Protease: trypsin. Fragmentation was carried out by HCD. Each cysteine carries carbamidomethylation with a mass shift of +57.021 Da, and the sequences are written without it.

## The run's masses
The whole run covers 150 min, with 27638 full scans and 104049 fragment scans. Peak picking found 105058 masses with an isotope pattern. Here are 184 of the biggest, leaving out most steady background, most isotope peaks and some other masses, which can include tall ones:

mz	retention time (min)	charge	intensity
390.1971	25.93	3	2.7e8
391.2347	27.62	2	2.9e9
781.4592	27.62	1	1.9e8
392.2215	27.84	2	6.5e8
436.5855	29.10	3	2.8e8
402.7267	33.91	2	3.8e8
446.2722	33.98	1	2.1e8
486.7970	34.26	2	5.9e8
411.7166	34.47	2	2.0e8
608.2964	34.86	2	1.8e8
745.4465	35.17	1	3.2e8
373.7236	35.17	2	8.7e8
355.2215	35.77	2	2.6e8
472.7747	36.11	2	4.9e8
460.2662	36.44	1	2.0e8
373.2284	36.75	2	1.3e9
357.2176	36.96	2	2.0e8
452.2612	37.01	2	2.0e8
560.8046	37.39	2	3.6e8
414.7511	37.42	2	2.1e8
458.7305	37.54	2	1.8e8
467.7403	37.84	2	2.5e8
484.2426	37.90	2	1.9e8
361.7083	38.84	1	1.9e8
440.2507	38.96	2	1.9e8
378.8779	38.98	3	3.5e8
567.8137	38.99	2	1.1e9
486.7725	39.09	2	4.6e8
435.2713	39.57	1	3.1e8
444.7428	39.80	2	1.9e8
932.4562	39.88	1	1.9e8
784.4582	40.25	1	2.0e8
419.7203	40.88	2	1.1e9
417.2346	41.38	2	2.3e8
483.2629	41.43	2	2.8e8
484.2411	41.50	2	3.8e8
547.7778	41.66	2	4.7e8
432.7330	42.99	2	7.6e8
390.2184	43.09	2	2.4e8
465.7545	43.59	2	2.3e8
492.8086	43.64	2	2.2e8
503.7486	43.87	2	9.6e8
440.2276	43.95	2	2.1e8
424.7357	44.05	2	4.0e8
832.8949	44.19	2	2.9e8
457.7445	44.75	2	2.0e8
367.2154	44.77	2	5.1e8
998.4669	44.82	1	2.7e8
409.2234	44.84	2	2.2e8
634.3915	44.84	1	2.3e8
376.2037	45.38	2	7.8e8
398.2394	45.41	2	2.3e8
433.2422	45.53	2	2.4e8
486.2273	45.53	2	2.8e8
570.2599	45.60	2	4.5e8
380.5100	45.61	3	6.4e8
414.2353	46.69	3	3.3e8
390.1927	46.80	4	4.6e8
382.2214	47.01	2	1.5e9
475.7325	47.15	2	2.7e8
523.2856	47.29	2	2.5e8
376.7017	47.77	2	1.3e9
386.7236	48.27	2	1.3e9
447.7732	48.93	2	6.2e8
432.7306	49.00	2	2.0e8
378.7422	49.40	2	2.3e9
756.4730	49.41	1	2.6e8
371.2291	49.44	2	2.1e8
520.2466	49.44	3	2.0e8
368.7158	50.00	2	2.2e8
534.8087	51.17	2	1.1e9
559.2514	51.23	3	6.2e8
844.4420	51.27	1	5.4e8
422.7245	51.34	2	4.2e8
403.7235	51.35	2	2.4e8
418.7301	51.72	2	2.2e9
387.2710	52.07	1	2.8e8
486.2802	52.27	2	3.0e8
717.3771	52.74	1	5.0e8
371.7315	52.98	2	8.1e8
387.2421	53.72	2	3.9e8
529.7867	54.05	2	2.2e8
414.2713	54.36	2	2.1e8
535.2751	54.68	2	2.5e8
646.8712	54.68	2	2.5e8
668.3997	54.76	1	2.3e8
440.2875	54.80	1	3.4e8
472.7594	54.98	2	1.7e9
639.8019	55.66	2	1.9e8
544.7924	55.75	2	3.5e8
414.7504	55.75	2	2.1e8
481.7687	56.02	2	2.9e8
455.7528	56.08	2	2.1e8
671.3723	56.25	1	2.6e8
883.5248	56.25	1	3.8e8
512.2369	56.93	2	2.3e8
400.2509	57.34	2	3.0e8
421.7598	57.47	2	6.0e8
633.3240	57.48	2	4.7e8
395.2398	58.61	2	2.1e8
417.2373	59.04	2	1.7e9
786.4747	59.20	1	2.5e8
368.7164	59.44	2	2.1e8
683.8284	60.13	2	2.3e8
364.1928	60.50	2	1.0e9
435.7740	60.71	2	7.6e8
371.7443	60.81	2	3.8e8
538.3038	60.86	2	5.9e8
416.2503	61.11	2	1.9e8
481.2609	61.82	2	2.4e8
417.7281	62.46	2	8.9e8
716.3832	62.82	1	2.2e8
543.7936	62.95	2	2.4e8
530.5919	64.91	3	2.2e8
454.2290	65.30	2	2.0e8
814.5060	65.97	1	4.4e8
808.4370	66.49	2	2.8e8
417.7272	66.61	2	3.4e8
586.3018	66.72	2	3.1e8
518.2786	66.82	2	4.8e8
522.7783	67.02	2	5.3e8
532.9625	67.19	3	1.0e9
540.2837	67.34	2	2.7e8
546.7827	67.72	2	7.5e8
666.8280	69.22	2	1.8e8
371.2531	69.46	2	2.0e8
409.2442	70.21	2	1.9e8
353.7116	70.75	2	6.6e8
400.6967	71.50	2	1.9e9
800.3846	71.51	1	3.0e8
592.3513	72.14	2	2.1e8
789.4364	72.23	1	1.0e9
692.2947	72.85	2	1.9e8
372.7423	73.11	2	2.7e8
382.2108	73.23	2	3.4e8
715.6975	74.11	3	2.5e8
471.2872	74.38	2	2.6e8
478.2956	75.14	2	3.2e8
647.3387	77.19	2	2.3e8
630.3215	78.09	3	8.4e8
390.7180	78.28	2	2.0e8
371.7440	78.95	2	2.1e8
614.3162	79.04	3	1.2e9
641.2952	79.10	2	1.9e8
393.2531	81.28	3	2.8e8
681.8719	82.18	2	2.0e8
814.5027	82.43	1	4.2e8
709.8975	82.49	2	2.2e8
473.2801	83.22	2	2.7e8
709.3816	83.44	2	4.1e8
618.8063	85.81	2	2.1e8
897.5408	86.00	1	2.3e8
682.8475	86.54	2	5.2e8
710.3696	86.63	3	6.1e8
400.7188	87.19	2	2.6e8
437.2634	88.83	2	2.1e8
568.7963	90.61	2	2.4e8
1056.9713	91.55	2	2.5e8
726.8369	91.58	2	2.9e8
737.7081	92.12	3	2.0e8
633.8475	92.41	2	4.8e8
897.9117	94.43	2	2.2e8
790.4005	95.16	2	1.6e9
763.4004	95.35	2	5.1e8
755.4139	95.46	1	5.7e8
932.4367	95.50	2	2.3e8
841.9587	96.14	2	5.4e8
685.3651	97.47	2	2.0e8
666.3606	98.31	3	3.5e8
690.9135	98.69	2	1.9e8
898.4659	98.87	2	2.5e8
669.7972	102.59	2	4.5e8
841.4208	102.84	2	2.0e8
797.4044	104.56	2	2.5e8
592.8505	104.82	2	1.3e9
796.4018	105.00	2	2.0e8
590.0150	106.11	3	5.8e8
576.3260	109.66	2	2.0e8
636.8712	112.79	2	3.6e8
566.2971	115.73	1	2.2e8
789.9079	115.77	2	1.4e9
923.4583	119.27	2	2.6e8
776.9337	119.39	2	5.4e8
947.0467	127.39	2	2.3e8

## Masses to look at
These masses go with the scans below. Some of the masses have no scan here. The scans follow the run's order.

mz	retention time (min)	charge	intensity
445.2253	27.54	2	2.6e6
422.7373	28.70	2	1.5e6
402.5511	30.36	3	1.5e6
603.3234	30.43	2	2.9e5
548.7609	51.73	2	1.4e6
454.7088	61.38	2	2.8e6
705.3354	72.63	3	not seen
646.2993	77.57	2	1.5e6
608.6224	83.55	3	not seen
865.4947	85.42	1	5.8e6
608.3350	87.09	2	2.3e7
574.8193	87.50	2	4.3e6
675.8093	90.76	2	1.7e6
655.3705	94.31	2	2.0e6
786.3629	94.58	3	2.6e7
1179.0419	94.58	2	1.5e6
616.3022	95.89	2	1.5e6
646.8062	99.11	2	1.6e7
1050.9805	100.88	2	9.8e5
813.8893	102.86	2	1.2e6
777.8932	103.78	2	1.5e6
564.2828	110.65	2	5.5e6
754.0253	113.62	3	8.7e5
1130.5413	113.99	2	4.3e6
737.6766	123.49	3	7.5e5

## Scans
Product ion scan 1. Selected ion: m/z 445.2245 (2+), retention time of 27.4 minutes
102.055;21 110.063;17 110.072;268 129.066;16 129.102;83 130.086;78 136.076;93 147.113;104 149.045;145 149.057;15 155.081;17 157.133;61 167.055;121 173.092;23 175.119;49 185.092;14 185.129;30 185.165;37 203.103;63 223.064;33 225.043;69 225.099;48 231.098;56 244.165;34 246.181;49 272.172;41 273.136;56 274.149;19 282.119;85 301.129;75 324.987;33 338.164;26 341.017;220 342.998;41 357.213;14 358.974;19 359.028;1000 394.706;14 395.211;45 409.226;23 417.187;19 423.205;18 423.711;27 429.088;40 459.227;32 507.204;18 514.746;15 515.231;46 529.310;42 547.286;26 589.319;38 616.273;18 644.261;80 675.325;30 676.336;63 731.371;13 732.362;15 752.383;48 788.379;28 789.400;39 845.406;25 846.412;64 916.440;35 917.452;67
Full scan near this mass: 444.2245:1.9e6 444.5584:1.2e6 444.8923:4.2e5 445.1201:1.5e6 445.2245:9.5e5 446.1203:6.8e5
Interpretation: HYVDEVK (prob. 0.99)
Identified fragments: Imm-E 102.055, Imm-H 110.072, y1-H2O 129.102, y1-NH3 130.086, Imm-Y 136.076, y1 147.113, y2 246.181, a2 273.136, b2 301.129, y3-H2O 357.213, y5 589.319, a5 616.273, b5 644.261, y6 752.383

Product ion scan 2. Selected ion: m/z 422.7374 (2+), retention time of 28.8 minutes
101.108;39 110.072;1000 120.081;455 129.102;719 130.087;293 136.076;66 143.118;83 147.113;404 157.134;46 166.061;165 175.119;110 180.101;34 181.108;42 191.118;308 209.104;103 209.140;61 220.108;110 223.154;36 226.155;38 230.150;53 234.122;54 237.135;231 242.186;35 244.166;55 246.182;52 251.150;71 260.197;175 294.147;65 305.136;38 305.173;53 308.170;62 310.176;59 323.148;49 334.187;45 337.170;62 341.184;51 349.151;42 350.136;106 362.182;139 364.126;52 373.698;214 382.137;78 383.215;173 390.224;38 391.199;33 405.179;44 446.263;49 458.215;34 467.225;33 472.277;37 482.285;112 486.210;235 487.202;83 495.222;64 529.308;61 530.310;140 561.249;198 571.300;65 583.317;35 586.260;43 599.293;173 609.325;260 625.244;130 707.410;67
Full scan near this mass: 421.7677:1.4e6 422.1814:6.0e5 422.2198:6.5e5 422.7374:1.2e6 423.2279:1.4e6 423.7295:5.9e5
Interpretation: HANYLVK (prob. 0.99)
Identified fragments: Imm-K 101.108, Imm-H 110.072, y1-H2O 129.102, y1-NH3 130.087, Imm-Y 136.076, y1 147.113, a2 181.108, b2 209.104, y2 246.182, b3-H2O 305.136, y5-NH3²⁺ 310.176, b3 323.148, int. ANY 349.151, int. NYL 391.199, a4 458.215, b4 486.210, a5 571.300, b5 599.293, y6 707.410

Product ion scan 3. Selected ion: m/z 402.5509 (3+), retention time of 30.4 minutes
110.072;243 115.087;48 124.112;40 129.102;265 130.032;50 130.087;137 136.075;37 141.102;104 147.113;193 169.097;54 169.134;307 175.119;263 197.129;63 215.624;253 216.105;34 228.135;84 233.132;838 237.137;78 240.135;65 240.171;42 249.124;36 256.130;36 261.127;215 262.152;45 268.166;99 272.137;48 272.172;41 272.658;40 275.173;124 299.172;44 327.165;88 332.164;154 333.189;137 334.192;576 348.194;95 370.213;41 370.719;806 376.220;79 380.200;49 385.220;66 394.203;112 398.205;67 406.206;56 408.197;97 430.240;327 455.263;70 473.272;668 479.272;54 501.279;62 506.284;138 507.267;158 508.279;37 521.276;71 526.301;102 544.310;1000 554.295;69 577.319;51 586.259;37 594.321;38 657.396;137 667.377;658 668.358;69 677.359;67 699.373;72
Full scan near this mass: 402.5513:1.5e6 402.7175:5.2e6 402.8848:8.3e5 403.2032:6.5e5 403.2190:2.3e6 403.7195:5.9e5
Interpretation: AAQHVPTAPASR (prob. 0.99)
Identified fragments: Imm-H 110.072, a2 115.087, y1 175.119, y4²⁺ 215.624, y2 262.152, y3 333.189, b4 408.197, y4 430.240, a5 479.272, y5 501.279, b5 507.267, y7 699.373

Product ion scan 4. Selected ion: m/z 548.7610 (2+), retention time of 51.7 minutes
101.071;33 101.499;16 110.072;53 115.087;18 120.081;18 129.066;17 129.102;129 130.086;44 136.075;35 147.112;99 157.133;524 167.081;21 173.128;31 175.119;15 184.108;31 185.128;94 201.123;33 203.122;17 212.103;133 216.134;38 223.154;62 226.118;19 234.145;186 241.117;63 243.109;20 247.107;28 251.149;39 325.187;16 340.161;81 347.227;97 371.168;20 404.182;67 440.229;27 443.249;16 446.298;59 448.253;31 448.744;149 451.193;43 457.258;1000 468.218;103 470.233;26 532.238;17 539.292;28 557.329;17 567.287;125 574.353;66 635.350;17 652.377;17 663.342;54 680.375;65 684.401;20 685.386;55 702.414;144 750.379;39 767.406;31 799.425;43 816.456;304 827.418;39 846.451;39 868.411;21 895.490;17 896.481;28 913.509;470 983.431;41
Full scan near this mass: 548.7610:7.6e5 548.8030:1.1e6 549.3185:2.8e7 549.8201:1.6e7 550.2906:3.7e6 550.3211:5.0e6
Interpretation: IDDLNESYK (prob. 0.55); IM(ox)ESGSELSK (prob. 0.05)
Identified fragments for the leading candidate: y1-H2O 129.102, y1-NH3 130.086, Imm-Y 136.075, y1 147.112, a2 201.123, y7 868.411, y8 983.431

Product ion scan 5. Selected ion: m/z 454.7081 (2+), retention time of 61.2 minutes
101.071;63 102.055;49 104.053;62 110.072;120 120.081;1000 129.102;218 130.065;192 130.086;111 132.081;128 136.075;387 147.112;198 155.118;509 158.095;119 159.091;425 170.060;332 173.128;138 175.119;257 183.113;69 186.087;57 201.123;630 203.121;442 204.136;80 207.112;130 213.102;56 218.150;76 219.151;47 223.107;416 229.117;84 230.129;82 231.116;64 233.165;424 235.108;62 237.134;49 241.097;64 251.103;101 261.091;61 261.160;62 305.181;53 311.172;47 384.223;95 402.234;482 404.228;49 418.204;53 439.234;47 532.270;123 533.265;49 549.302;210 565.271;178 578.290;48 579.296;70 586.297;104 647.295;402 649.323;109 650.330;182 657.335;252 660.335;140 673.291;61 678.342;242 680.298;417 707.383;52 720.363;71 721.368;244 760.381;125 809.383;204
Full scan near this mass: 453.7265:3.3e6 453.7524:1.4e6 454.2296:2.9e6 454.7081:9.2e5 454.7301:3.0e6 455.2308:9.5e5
Interpretation: DLDFNER (prob. 0.70)
Identified fragments: Imm-E 102.055, Imm-F 120.081, y1 175.119, a2 201.123, b2 229.117, y3 418.204, y4 565.271, y5 680.298

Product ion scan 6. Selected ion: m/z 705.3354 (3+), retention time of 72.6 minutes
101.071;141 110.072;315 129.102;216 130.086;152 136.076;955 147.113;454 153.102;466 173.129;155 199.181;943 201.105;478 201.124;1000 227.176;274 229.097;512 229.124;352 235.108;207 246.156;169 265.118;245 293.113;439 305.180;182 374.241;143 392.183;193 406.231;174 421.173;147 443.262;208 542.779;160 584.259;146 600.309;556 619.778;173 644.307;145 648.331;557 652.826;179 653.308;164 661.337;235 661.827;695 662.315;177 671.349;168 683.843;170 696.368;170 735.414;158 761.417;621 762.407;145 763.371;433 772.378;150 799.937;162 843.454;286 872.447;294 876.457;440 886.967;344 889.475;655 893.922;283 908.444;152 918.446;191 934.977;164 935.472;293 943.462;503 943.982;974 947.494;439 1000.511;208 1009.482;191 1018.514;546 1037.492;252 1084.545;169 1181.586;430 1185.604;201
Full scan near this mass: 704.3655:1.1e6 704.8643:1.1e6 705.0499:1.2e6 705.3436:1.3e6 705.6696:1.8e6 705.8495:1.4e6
Interpretation: PMVNESDGVTHALYPQEAR (prob. 0.99)
Identified fragments: Imm-Q 101.071, Imm-H 110.072, Imm-Y 136.076, a2 201.105, y2 246.156, y9²⁺ 542.779, b11²⁺ 584.259, y5 600.309, b12²⁺ 619.778, y12²⁺ 671.349, y6 763.371, y14²⁺ 772.378, y7 876.457, y16²⁺ 893.922, y17²⁺ 943.462, y8 947.494, y9 1084.545, y10 1185.604

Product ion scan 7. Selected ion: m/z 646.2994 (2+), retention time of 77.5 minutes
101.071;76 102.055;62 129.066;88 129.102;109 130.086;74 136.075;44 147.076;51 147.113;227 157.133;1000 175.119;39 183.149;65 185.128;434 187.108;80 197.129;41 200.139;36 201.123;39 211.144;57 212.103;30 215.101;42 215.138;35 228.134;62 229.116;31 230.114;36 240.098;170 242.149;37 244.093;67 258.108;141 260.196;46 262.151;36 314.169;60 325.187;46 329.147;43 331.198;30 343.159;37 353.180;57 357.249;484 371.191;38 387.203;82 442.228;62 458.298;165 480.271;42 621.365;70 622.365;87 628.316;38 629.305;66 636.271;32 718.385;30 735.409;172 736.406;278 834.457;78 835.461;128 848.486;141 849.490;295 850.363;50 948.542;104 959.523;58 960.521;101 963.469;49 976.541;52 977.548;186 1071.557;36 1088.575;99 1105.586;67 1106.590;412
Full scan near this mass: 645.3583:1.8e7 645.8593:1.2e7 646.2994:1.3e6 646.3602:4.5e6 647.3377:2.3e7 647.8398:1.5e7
Interpretation: DVNLDVQMDSR (prob. 0.90)
Identified fragments: Imm-Q 101.071, y1 175.119, a2 187.108, b2 215.101, y2 262.151, b3 329.147, b4 442.228, y5 636.271, y7 850.363, y8 963.469

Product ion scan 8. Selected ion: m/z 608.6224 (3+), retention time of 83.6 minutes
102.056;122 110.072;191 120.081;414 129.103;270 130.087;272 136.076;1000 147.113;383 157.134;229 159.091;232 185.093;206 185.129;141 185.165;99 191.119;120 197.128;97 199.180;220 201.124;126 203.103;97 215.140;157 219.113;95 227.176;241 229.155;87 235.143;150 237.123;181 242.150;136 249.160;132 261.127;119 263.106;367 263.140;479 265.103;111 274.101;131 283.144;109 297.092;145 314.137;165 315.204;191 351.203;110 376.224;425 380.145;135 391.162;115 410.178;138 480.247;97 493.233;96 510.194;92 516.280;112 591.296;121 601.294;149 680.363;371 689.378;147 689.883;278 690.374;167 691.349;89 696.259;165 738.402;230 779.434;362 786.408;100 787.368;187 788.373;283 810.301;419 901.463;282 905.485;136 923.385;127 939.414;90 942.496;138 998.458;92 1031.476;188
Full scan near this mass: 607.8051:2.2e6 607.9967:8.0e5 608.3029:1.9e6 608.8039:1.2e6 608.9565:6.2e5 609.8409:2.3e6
Interpretation: DGHAEGENIYTDYLVK (prob. 0.90)
Identified fragments: Imm-E 102.056, Imm-H 110.072, y1-H2O 129.103, y1-NH3 130.087, Imm-Y 136.076, y1 147.113, y2-NH3 229.155, int. YLV 376.224, int. YTD 380.145, int. IYTD 493.233, b5 510.194, b7 696.259, y6 738.402, b8 810.301, y7 901.463, b9 923.385

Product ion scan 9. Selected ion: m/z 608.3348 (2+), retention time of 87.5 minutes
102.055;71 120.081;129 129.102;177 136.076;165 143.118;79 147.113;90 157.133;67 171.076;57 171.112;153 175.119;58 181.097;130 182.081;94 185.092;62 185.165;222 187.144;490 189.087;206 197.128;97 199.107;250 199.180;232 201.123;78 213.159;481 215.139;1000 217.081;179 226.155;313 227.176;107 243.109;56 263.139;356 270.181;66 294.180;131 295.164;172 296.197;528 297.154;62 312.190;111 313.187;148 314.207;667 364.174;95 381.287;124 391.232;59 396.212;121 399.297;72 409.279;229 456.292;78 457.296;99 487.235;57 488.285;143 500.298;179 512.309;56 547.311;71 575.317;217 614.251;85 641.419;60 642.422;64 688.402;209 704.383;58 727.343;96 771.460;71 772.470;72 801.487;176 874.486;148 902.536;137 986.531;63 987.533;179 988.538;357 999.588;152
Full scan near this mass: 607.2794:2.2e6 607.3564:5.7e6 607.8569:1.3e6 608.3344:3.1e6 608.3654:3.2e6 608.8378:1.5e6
Interpretation: ANGVDLVTALDK (prob. 0.90)
Identified fragments: y1-H2O 129.102, y1 147.113, b3 243.109, y5 547.311, y8 874.486

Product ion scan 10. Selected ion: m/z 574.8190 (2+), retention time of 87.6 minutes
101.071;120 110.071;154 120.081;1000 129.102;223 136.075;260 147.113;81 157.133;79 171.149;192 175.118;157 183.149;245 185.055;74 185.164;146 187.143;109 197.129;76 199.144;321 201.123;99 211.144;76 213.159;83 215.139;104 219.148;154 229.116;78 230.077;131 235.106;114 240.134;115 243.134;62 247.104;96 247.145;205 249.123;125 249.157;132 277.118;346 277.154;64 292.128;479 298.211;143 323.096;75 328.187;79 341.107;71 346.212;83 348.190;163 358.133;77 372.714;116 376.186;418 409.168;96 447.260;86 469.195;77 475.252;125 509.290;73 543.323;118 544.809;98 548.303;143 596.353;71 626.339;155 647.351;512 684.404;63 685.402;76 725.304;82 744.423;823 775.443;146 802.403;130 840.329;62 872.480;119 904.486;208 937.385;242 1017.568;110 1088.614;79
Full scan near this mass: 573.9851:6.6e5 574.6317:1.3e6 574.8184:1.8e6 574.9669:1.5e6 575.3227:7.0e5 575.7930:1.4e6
Interpretation: SGFIPVSIGGSK (prob. 0.75)
Identified fragments: Imm-F 120.081, y1-H2O 129.102, y1 147.113, b3 292.128, y4 348.190, y8²⁺ 372.714, y6 548.303, y8 744.423

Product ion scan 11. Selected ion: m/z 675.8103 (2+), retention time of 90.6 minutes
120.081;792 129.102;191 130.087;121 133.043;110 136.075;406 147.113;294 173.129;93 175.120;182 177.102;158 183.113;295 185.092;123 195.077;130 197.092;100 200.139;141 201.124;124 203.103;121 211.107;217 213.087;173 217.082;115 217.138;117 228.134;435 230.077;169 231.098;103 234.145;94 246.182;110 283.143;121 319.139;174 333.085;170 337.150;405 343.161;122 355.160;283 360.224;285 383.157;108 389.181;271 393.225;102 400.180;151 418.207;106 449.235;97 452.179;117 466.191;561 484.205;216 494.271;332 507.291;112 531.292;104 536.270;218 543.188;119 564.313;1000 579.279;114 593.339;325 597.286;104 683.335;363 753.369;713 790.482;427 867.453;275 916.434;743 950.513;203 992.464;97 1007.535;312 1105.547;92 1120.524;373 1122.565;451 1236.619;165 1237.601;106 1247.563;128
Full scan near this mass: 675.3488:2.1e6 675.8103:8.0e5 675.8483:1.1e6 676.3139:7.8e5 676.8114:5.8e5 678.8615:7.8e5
Interpretation: ETGFYCVTAFR (prob. 0.99)
Identified fragments: Imm-F 120.081, Imm-C(cam) 133.043, Imm-Y 136.075, y1 175.120, a2 203.103, b2-H2O 213.087, b2 231.098, y3 393.225, y4 494.271, y5 593.339, y6 753.369, y7 916.434, y9 1120.524
Probably mixed in: LNDGCIIGFNVK, 2+, precursor 675.35. Ions: y1 147.113, b2 228.134, y2 246.182, b3 343.161, y3 360.224, b4 400.180, y4 507.291, y5 564.313, y7 790.482, y8 950.513, y9 1007.535, y10 1122.565

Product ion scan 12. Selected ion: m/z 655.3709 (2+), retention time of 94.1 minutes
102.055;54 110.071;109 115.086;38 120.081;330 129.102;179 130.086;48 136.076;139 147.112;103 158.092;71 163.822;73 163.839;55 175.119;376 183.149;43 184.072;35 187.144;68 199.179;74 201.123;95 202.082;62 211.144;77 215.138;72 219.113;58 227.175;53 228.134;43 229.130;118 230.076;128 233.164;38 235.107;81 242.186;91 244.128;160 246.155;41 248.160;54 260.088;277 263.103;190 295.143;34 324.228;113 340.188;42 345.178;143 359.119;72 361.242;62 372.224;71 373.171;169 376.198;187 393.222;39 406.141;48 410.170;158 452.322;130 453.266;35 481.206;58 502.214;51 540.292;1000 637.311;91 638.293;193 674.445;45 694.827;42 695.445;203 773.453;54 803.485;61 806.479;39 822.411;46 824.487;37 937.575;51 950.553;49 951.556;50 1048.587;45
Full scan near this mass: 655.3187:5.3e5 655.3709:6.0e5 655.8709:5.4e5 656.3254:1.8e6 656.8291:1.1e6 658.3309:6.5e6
Interpretation: SGDIIEPLLKPQ (prob. 0.99)
Identified fragments: Imm-E 102.055, y2 244.128, b3 260.088, a4 345.178, y3 372.224, b4 373.171, y6 695.445, y7-H2O 806.479, y7 824.487, y8 937.575

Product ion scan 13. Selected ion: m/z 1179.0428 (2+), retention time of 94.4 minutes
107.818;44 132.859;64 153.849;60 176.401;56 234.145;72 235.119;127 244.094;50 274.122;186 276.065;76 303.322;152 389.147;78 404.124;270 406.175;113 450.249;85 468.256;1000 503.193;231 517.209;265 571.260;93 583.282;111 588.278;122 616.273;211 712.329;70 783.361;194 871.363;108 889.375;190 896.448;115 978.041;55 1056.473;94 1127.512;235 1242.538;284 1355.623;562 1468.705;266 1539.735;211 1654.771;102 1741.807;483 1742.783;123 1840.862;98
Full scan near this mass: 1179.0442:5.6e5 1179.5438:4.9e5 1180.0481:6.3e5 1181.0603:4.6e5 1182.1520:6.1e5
Interpretation: ICDQVSDAILDACLAEDPHSK (prob. 0.99)
Identified fragments: y2 234.145, int. PH 235.119, int. DQ 244.094, b2 274.122, int. CD 276.065, b3 389.147, int. CDQ 404.124, y4-H2O 450.249, y4 468.256, int. CDQV 503.193, b4 517.209, y5 583.282, a5 588.278, b5 616.273, y6 712.329, y7 783.361, b8-H2O 871.363, b8 889.375, y8 896.448, y9 1056.473, y10 1127.512, y11 1242.538, y12 1355.623, y13 1468.705, y14 1539.735, y15 1654.771, y16 1741.807, y17 1840.862

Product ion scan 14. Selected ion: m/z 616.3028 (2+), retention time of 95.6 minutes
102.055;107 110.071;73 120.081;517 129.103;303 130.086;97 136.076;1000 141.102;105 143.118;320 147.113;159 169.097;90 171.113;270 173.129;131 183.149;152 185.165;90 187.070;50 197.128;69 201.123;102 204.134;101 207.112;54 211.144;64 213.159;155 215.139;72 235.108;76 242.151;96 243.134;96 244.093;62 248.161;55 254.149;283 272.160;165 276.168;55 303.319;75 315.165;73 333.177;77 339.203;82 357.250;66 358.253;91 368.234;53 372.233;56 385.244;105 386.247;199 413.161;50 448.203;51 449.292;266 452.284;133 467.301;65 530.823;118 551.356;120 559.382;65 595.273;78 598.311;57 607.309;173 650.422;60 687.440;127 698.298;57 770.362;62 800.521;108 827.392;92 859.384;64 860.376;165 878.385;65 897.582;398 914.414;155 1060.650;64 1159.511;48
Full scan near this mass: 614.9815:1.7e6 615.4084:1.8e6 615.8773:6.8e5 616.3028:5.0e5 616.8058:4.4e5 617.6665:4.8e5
Interpretation: GLFSGYPDTFK (prob. 0.95)
Identified fragments: Imm-F 120.081, y1-H2O 129.103, y1-NH3 130.086, Imm-Y 136.076, a2 143.118, y1 147.113, b2 171.113, y2-H2O 276.168, y5 607.309, y6 770.362, y7 827.392, y8 914.414

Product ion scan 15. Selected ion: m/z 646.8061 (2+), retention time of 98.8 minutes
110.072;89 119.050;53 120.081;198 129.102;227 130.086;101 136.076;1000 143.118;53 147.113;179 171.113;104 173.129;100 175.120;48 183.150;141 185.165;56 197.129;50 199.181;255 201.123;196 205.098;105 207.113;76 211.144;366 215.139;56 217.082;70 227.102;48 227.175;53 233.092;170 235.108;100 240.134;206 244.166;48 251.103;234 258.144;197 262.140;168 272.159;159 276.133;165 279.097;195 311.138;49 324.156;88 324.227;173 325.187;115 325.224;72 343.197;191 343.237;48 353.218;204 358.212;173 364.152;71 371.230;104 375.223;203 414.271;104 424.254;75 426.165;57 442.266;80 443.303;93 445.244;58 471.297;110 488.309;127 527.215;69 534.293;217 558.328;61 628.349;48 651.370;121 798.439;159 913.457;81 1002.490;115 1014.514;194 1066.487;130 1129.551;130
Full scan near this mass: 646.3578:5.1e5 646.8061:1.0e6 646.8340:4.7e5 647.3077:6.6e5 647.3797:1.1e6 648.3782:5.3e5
Interpretation: YDTDFYILDK (prob. 0.99)
Identified fragments: Imm-F 120.081, y1-H2O 129.102, y1-NH3 130.086, Imm-Y 136.076, y1 147.113, a2 251.103, y2 262.140, b2 279.097, int. TDF 364.152, y3 375.223, int. DFY 426.165, y4 488.309, int. TDFY 527.215, y5 651.370, y6 798.439, y7 913.457, y8 1014.514, y9 1129.551

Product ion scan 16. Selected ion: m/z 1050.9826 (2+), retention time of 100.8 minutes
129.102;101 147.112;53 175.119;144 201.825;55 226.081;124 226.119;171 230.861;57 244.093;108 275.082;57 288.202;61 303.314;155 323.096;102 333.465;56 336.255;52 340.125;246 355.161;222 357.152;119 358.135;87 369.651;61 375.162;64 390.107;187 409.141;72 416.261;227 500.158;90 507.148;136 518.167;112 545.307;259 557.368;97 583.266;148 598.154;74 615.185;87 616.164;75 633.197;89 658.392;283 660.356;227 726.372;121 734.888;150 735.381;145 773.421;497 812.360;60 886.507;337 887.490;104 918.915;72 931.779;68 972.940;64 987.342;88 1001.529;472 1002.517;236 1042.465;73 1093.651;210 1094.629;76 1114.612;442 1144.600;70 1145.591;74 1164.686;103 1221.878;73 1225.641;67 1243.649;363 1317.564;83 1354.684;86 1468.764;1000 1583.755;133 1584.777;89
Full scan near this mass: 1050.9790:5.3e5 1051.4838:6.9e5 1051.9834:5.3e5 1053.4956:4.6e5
Interpretation: ENNCDPQELDIDIEQIR (prob. 0.99)
Identified fragments: y1 175.119, b2-H2O 226.081, int. PQ 226.119, b2 244.093, int. NC 275.082, y2 288.202, b3-H2O 340.125, int. PQE 355.161, b3 358.135, int. NCD 390.107, y3 416.261, b4-H2O 500.158, b4 518.167, y4 545.307, b5-H2O 615.185, b5-NH3 616.164, b5 633.197, y5 658.392, y12-NH3²⁺ 726.372, y12²⁺ 734.888, y6 773.421, y7 886.507, b8 987.342, y8 1001.529, precursor-NH3²⁺ 1042.465, y9 1114.612, y10-H2O 1225.641, y10 1243.649, y11-NH3 1354.684, y12 1468.764

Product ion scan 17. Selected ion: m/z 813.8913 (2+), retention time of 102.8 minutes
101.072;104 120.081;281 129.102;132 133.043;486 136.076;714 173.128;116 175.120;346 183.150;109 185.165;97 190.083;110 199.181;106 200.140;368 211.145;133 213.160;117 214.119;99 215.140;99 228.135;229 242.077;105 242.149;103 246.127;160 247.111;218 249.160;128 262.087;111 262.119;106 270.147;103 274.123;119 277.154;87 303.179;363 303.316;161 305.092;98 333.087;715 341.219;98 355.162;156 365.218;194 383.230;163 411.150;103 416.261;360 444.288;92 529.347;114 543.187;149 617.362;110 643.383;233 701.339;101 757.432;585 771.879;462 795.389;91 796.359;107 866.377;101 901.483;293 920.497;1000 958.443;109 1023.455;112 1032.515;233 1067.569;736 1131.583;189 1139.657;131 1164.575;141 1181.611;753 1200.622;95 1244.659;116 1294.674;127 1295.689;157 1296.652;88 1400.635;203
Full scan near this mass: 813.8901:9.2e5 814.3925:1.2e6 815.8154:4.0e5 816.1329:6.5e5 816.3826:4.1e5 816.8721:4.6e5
Interpretation: GDCLNFYNNILQR (prob. 0.99)
Identified fragments: Imm-Q 101.072, Imm-F 120.081, Imm-C(cam) 133.043, Imm-Y 136.076, y1 175.120, int. LN-CO 200.140, int. LN 228.135, int. LQ 242.149, int. CL-CO 246.127, int. NF 262.119, int. CL 274.123, y2 303.179, a3 305.092, b3 333.087, int. NIL 341.219, y3 416.261, y4 529.347, b5-NH3 543.187, y5 643.383, y6 757.432, y7 920.497, y8 1067.569, y9-NH3 1164.575, y9 1181.611, y10 1294.674, y10+i 1295.689

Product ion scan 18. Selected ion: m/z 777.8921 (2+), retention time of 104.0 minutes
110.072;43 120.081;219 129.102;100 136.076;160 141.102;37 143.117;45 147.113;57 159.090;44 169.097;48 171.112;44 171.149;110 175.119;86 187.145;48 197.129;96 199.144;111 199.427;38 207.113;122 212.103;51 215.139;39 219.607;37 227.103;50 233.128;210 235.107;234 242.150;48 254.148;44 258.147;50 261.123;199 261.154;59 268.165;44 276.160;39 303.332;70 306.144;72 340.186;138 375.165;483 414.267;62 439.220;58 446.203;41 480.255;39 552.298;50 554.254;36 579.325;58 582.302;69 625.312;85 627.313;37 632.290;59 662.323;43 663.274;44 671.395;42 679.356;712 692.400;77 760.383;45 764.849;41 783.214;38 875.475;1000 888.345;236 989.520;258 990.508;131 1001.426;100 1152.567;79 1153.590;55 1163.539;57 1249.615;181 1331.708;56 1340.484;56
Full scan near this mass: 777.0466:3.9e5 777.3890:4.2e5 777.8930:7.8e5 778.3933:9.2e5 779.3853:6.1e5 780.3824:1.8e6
Interpretation: none found

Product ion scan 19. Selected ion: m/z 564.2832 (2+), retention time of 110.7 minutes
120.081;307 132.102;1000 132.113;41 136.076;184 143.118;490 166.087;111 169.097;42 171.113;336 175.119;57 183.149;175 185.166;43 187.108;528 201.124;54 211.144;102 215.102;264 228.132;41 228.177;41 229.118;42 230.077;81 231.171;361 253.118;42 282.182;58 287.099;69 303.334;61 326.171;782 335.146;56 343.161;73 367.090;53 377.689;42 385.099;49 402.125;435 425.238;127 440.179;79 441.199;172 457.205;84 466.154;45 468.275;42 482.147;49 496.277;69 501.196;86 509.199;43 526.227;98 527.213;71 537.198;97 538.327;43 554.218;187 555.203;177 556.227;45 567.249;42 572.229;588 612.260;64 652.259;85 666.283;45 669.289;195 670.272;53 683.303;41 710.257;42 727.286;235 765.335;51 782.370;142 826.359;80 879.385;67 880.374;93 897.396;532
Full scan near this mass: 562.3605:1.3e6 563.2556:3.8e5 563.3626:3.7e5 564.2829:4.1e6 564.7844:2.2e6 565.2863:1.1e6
Interpretation: AVGDNDPIDVL (prob. 0.99)
Identified fragments: y1 132.102, a2 143.118, b2 171.113, int. PI-CO 183.149, int. DV-CO 187.108, int. ID-CO 201.124, int. PI 211.144, int. DV 215.102, b3 228.132, int. ID 229.118, int. DN 230.077, y2 231.171, int. GDN 287.099, int. DPI 326.171, b4 343.161, int. GDND 402.125, int. PIDV 425.238, b5-NH3 440.179, int. DPID 441.199, b5 457.205, y5-H2O 538.327, b6-H2O 554.218, b6-NH3 555.203, b6 572.229, b7-NH3 652.259, b7 669.289, b8-NH3 765.335, b8 782.370, b9-H2O 879.385, b9-NH3 880.374, b9 897.396

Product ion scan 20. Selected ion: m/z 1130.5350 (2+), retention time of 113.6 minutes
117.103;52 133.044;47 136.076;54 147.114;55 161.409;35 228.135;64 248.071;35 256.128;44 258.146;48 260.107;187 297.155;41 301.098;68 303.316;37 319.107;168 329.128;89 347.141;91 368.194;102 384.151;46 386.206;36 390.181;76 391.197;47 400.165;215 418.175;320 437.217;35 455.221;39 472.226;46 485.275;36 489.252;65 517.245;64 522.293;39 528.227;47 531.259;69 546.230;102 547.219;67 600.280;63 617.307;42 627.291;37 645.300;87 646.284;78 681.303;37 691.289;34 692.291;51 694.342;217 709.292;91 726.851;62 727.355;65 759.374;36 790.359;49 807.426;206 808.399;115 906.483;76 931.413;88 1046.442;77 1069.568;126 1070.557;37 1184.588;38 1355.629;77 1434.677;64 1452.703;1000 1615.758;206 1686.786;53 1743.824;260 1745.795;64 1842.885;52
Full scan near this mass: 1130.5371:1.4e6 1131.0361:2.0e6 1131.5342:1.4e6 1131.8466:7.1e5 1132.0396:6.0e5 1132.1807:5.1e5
Interpretation: VCSAVGAYPGNDYVLGDDFLK (prob. 0.99)
Identified fragments: Imm-C(cam) 133.044, Imm-Y 136.076, y1 147.114, int. AVG 228.135, int. CS 248.071, int. SAV 258.146, b2 260.107, int. CSA-H2O 301.098, int. CSA 319.107, b3-H2O 329.128, b3 347.141, int. PGND 384.151, a4 390.181, int. VGAY 391.197, b4-H2O 400.165, b4 418.175, a5 489.252, b5 517.245, y4 522.293, int. PGNDY 547.219, a7 617.307, b7-H2O 627.291, b7 645.300, int. PGNDYV 646.284, y6 694.342, y13²⁺ 726.851, y13²⁺+i 727.355, b8-H2O 790.359, y7 807.426, y14²⁺ 808.399, y8 906.483, y9 1069.568, y10 1184.588, y12 1355.629, y13-H2O 1434.677, y13 1452.703, y14 1615.758, y15 1686.786, y16 1743.824, y17 1842.885

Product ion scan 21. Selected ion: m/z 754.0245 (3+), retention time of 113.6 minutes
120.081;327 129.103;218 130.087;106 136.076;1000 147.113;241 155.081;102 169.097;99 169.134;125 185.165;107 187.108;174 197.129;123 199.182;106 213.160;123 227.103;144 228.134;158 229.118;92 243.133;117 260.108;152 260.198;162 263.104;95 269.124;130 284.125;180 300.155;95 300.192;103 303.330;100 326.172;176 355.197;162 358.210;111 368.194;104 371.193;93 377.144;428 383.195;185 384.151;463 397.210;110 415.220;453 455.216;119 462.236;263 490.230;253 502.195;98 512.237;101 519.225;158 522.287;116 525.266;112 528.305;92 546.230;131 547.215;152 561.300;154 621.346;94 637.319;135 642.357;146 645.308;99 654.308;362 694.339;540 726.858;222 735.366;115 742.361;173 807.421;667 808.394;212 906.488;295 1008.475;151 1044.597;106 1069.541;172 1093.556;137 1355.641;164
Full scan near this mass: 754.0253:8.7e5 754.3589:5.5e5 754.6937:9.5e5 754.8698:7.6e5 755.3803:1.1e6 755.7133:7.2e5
Same neutral mass as scan 20, at another charge and at about the same time. Shared peaks include scan 20's y1, y4, y6, y7, y8, y12, y13²⁺ and y14²⁺.
Interpretation: VCSAVGAYPGNDYVLGDDFLK (prob. 0.99)
Identified fragments: Imm-F 120.081, y1-H2O 129.103, y1-NH3 130.087, Imm-Y 136.076, y1 147.113, int. AVG 228.134, b2 260.108, y2 260.198, int. PGN 269.124, int. PGND 384.151, y4 522.287, int. PGNDY 547.215, y5 637.319, b7 645.308, y6 694.339, y13²⁺ 726.858, y7 807.421, y14²⁺ 808.394, y8 906.488, y9 1069.541, y12 1355.641

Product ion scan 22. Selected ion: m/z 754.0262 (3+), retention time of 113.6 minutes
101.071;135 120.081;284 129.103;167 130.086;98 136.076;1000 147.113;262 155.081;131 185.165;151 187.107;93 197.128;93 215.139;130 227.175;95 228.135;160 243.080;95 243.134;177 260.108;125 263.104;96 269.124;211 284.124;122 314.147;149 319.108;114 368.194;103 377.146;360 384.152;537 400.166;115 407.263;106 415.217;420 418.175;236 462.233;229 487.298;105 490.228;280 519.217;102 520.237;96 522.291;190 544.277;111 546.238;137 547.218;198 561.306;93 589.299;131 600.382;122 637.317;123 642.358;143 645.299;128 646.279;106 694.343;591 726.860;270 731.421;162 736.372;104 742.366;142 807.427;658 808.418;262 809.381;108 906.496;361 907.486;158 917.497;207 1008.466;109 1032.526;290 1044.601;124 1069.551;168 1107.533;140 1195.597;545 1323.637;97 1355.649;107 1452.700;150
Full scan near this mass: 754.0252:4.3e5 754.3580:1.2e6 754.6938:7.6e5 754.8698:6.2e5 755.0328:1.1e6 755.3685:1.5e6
The same neutral mass as scan 20, at another charge and at about the same time. Shared peaks include that scan's y4, y6, y7, y8, y9, y12, y13 and y13²⁺.
Interpretation: VCSAVGAYPGNDYVLGDDFLK (prob. 0.99)
Identified fragments: Imm-F 120.081, y1-H2O 129.103, y1-NH3 130.086, Imm-Y 136.076, y1 147.113, int. AVG 228.135, b2 260.108, int. PGN 269.124, int. CSA 319.108, int. PGND 384.152, b4-H2O 400.166, y3 407.263, b4 418.175, y4 522.291, int. PGNDY 547.218, y5 637.317, b7 645.299, int. PGNDYV 646.279, y6 694.343, y13²⁺ 726.860, y7 807.427, y8 906.496, y9 1069.551, y12 1355.649, y13 1452.700

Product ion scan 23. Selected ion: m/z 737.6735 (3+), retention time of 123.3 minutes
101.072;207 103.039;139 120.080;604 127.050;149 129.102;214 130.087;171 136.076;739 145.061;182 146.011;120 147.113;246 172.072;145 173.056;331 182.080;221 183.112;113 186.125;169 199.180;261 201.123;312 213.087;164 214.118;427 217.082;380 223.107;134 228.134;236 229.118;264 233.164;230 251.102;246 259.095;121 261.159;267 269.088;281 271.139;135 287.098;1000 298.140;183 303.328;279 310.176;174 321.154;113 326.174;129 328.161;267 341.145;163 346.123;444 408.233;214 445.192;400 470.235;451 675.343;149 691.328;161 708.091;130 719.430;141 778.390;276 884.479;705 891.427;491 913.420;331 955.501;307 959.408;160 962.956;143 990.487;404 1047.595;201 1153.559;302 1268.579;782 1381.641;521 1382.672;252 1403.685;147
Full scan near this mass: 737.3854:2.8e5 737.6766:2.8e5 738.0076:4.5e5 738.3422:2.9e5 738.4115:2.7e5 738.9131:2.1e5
Interpretation: DGNVSEEVIDYVESHDLYK (prob. 0.99)
Identified fragments: y1-H2O 129.102, y1-NH3 130.087, Imm-Y 136.076, a2 145.061, y1 147.113, b2 173.056, b3-H2O 269.088, int. GNV 271.139, b3 287.098, y2 310.176, int. SEE 346.123, int. VSEE 445.192, y5 675.343, y11²⁺ 691.328, y7 891.427, y15²⁺ 913.420, y16²⁺ 962.956, y8 990.487, y9 1153.559, y10 1268.579, y11 1381.641

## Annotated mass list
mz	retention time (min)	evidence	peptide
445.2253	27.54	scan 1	HYVDEVK
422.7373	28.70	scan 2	HANYLVK
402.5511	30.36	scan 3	AAQHVPTAPASR
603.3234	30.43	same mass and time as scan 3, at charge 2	AAQHVPTAPASR
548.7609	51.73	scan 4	IDDLNESYK (uncertain)
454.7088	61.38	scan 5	DLDFNER (uncertain)
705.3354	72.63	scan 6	PMVNESDGVTHALYPQEAR
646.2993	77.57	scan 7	DVNLDVQMDSR
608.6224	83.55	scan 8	DGHAEGENIYTDYLVK
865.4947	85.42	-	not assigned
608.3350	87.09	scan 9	ANGVDLVTALDK
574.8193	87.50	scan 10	SGFIPVSIGGSK (uncertain)
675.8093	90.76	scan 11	ETGFYCVTAFR
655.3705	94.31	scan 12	SGDIIEPLLKPQ
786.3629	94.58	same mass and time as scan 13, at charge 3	ICDQVSDAILDACLAEDPHSK
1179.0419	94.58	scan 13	ICDQVSDAILDACLAEDPHSK
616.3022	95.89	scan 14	GLFSGYPDTFK
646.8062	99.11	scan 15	YDTDFYILDK
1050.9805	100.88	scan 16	ENNCDPQELDIDIEQIR
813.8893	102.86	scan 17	GDCLNFYNNILQR
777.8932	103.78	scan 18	not assigned
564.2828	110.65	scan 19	AVGDNDPIDVL
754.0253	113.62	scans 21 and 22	VCSAVGAYPGNDYVLGDDFLK
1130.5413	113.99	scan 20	VCSAVGAYPGNDYVLGDDFLK
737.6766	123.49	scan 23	DGNVSEEVIDYVESHDLYK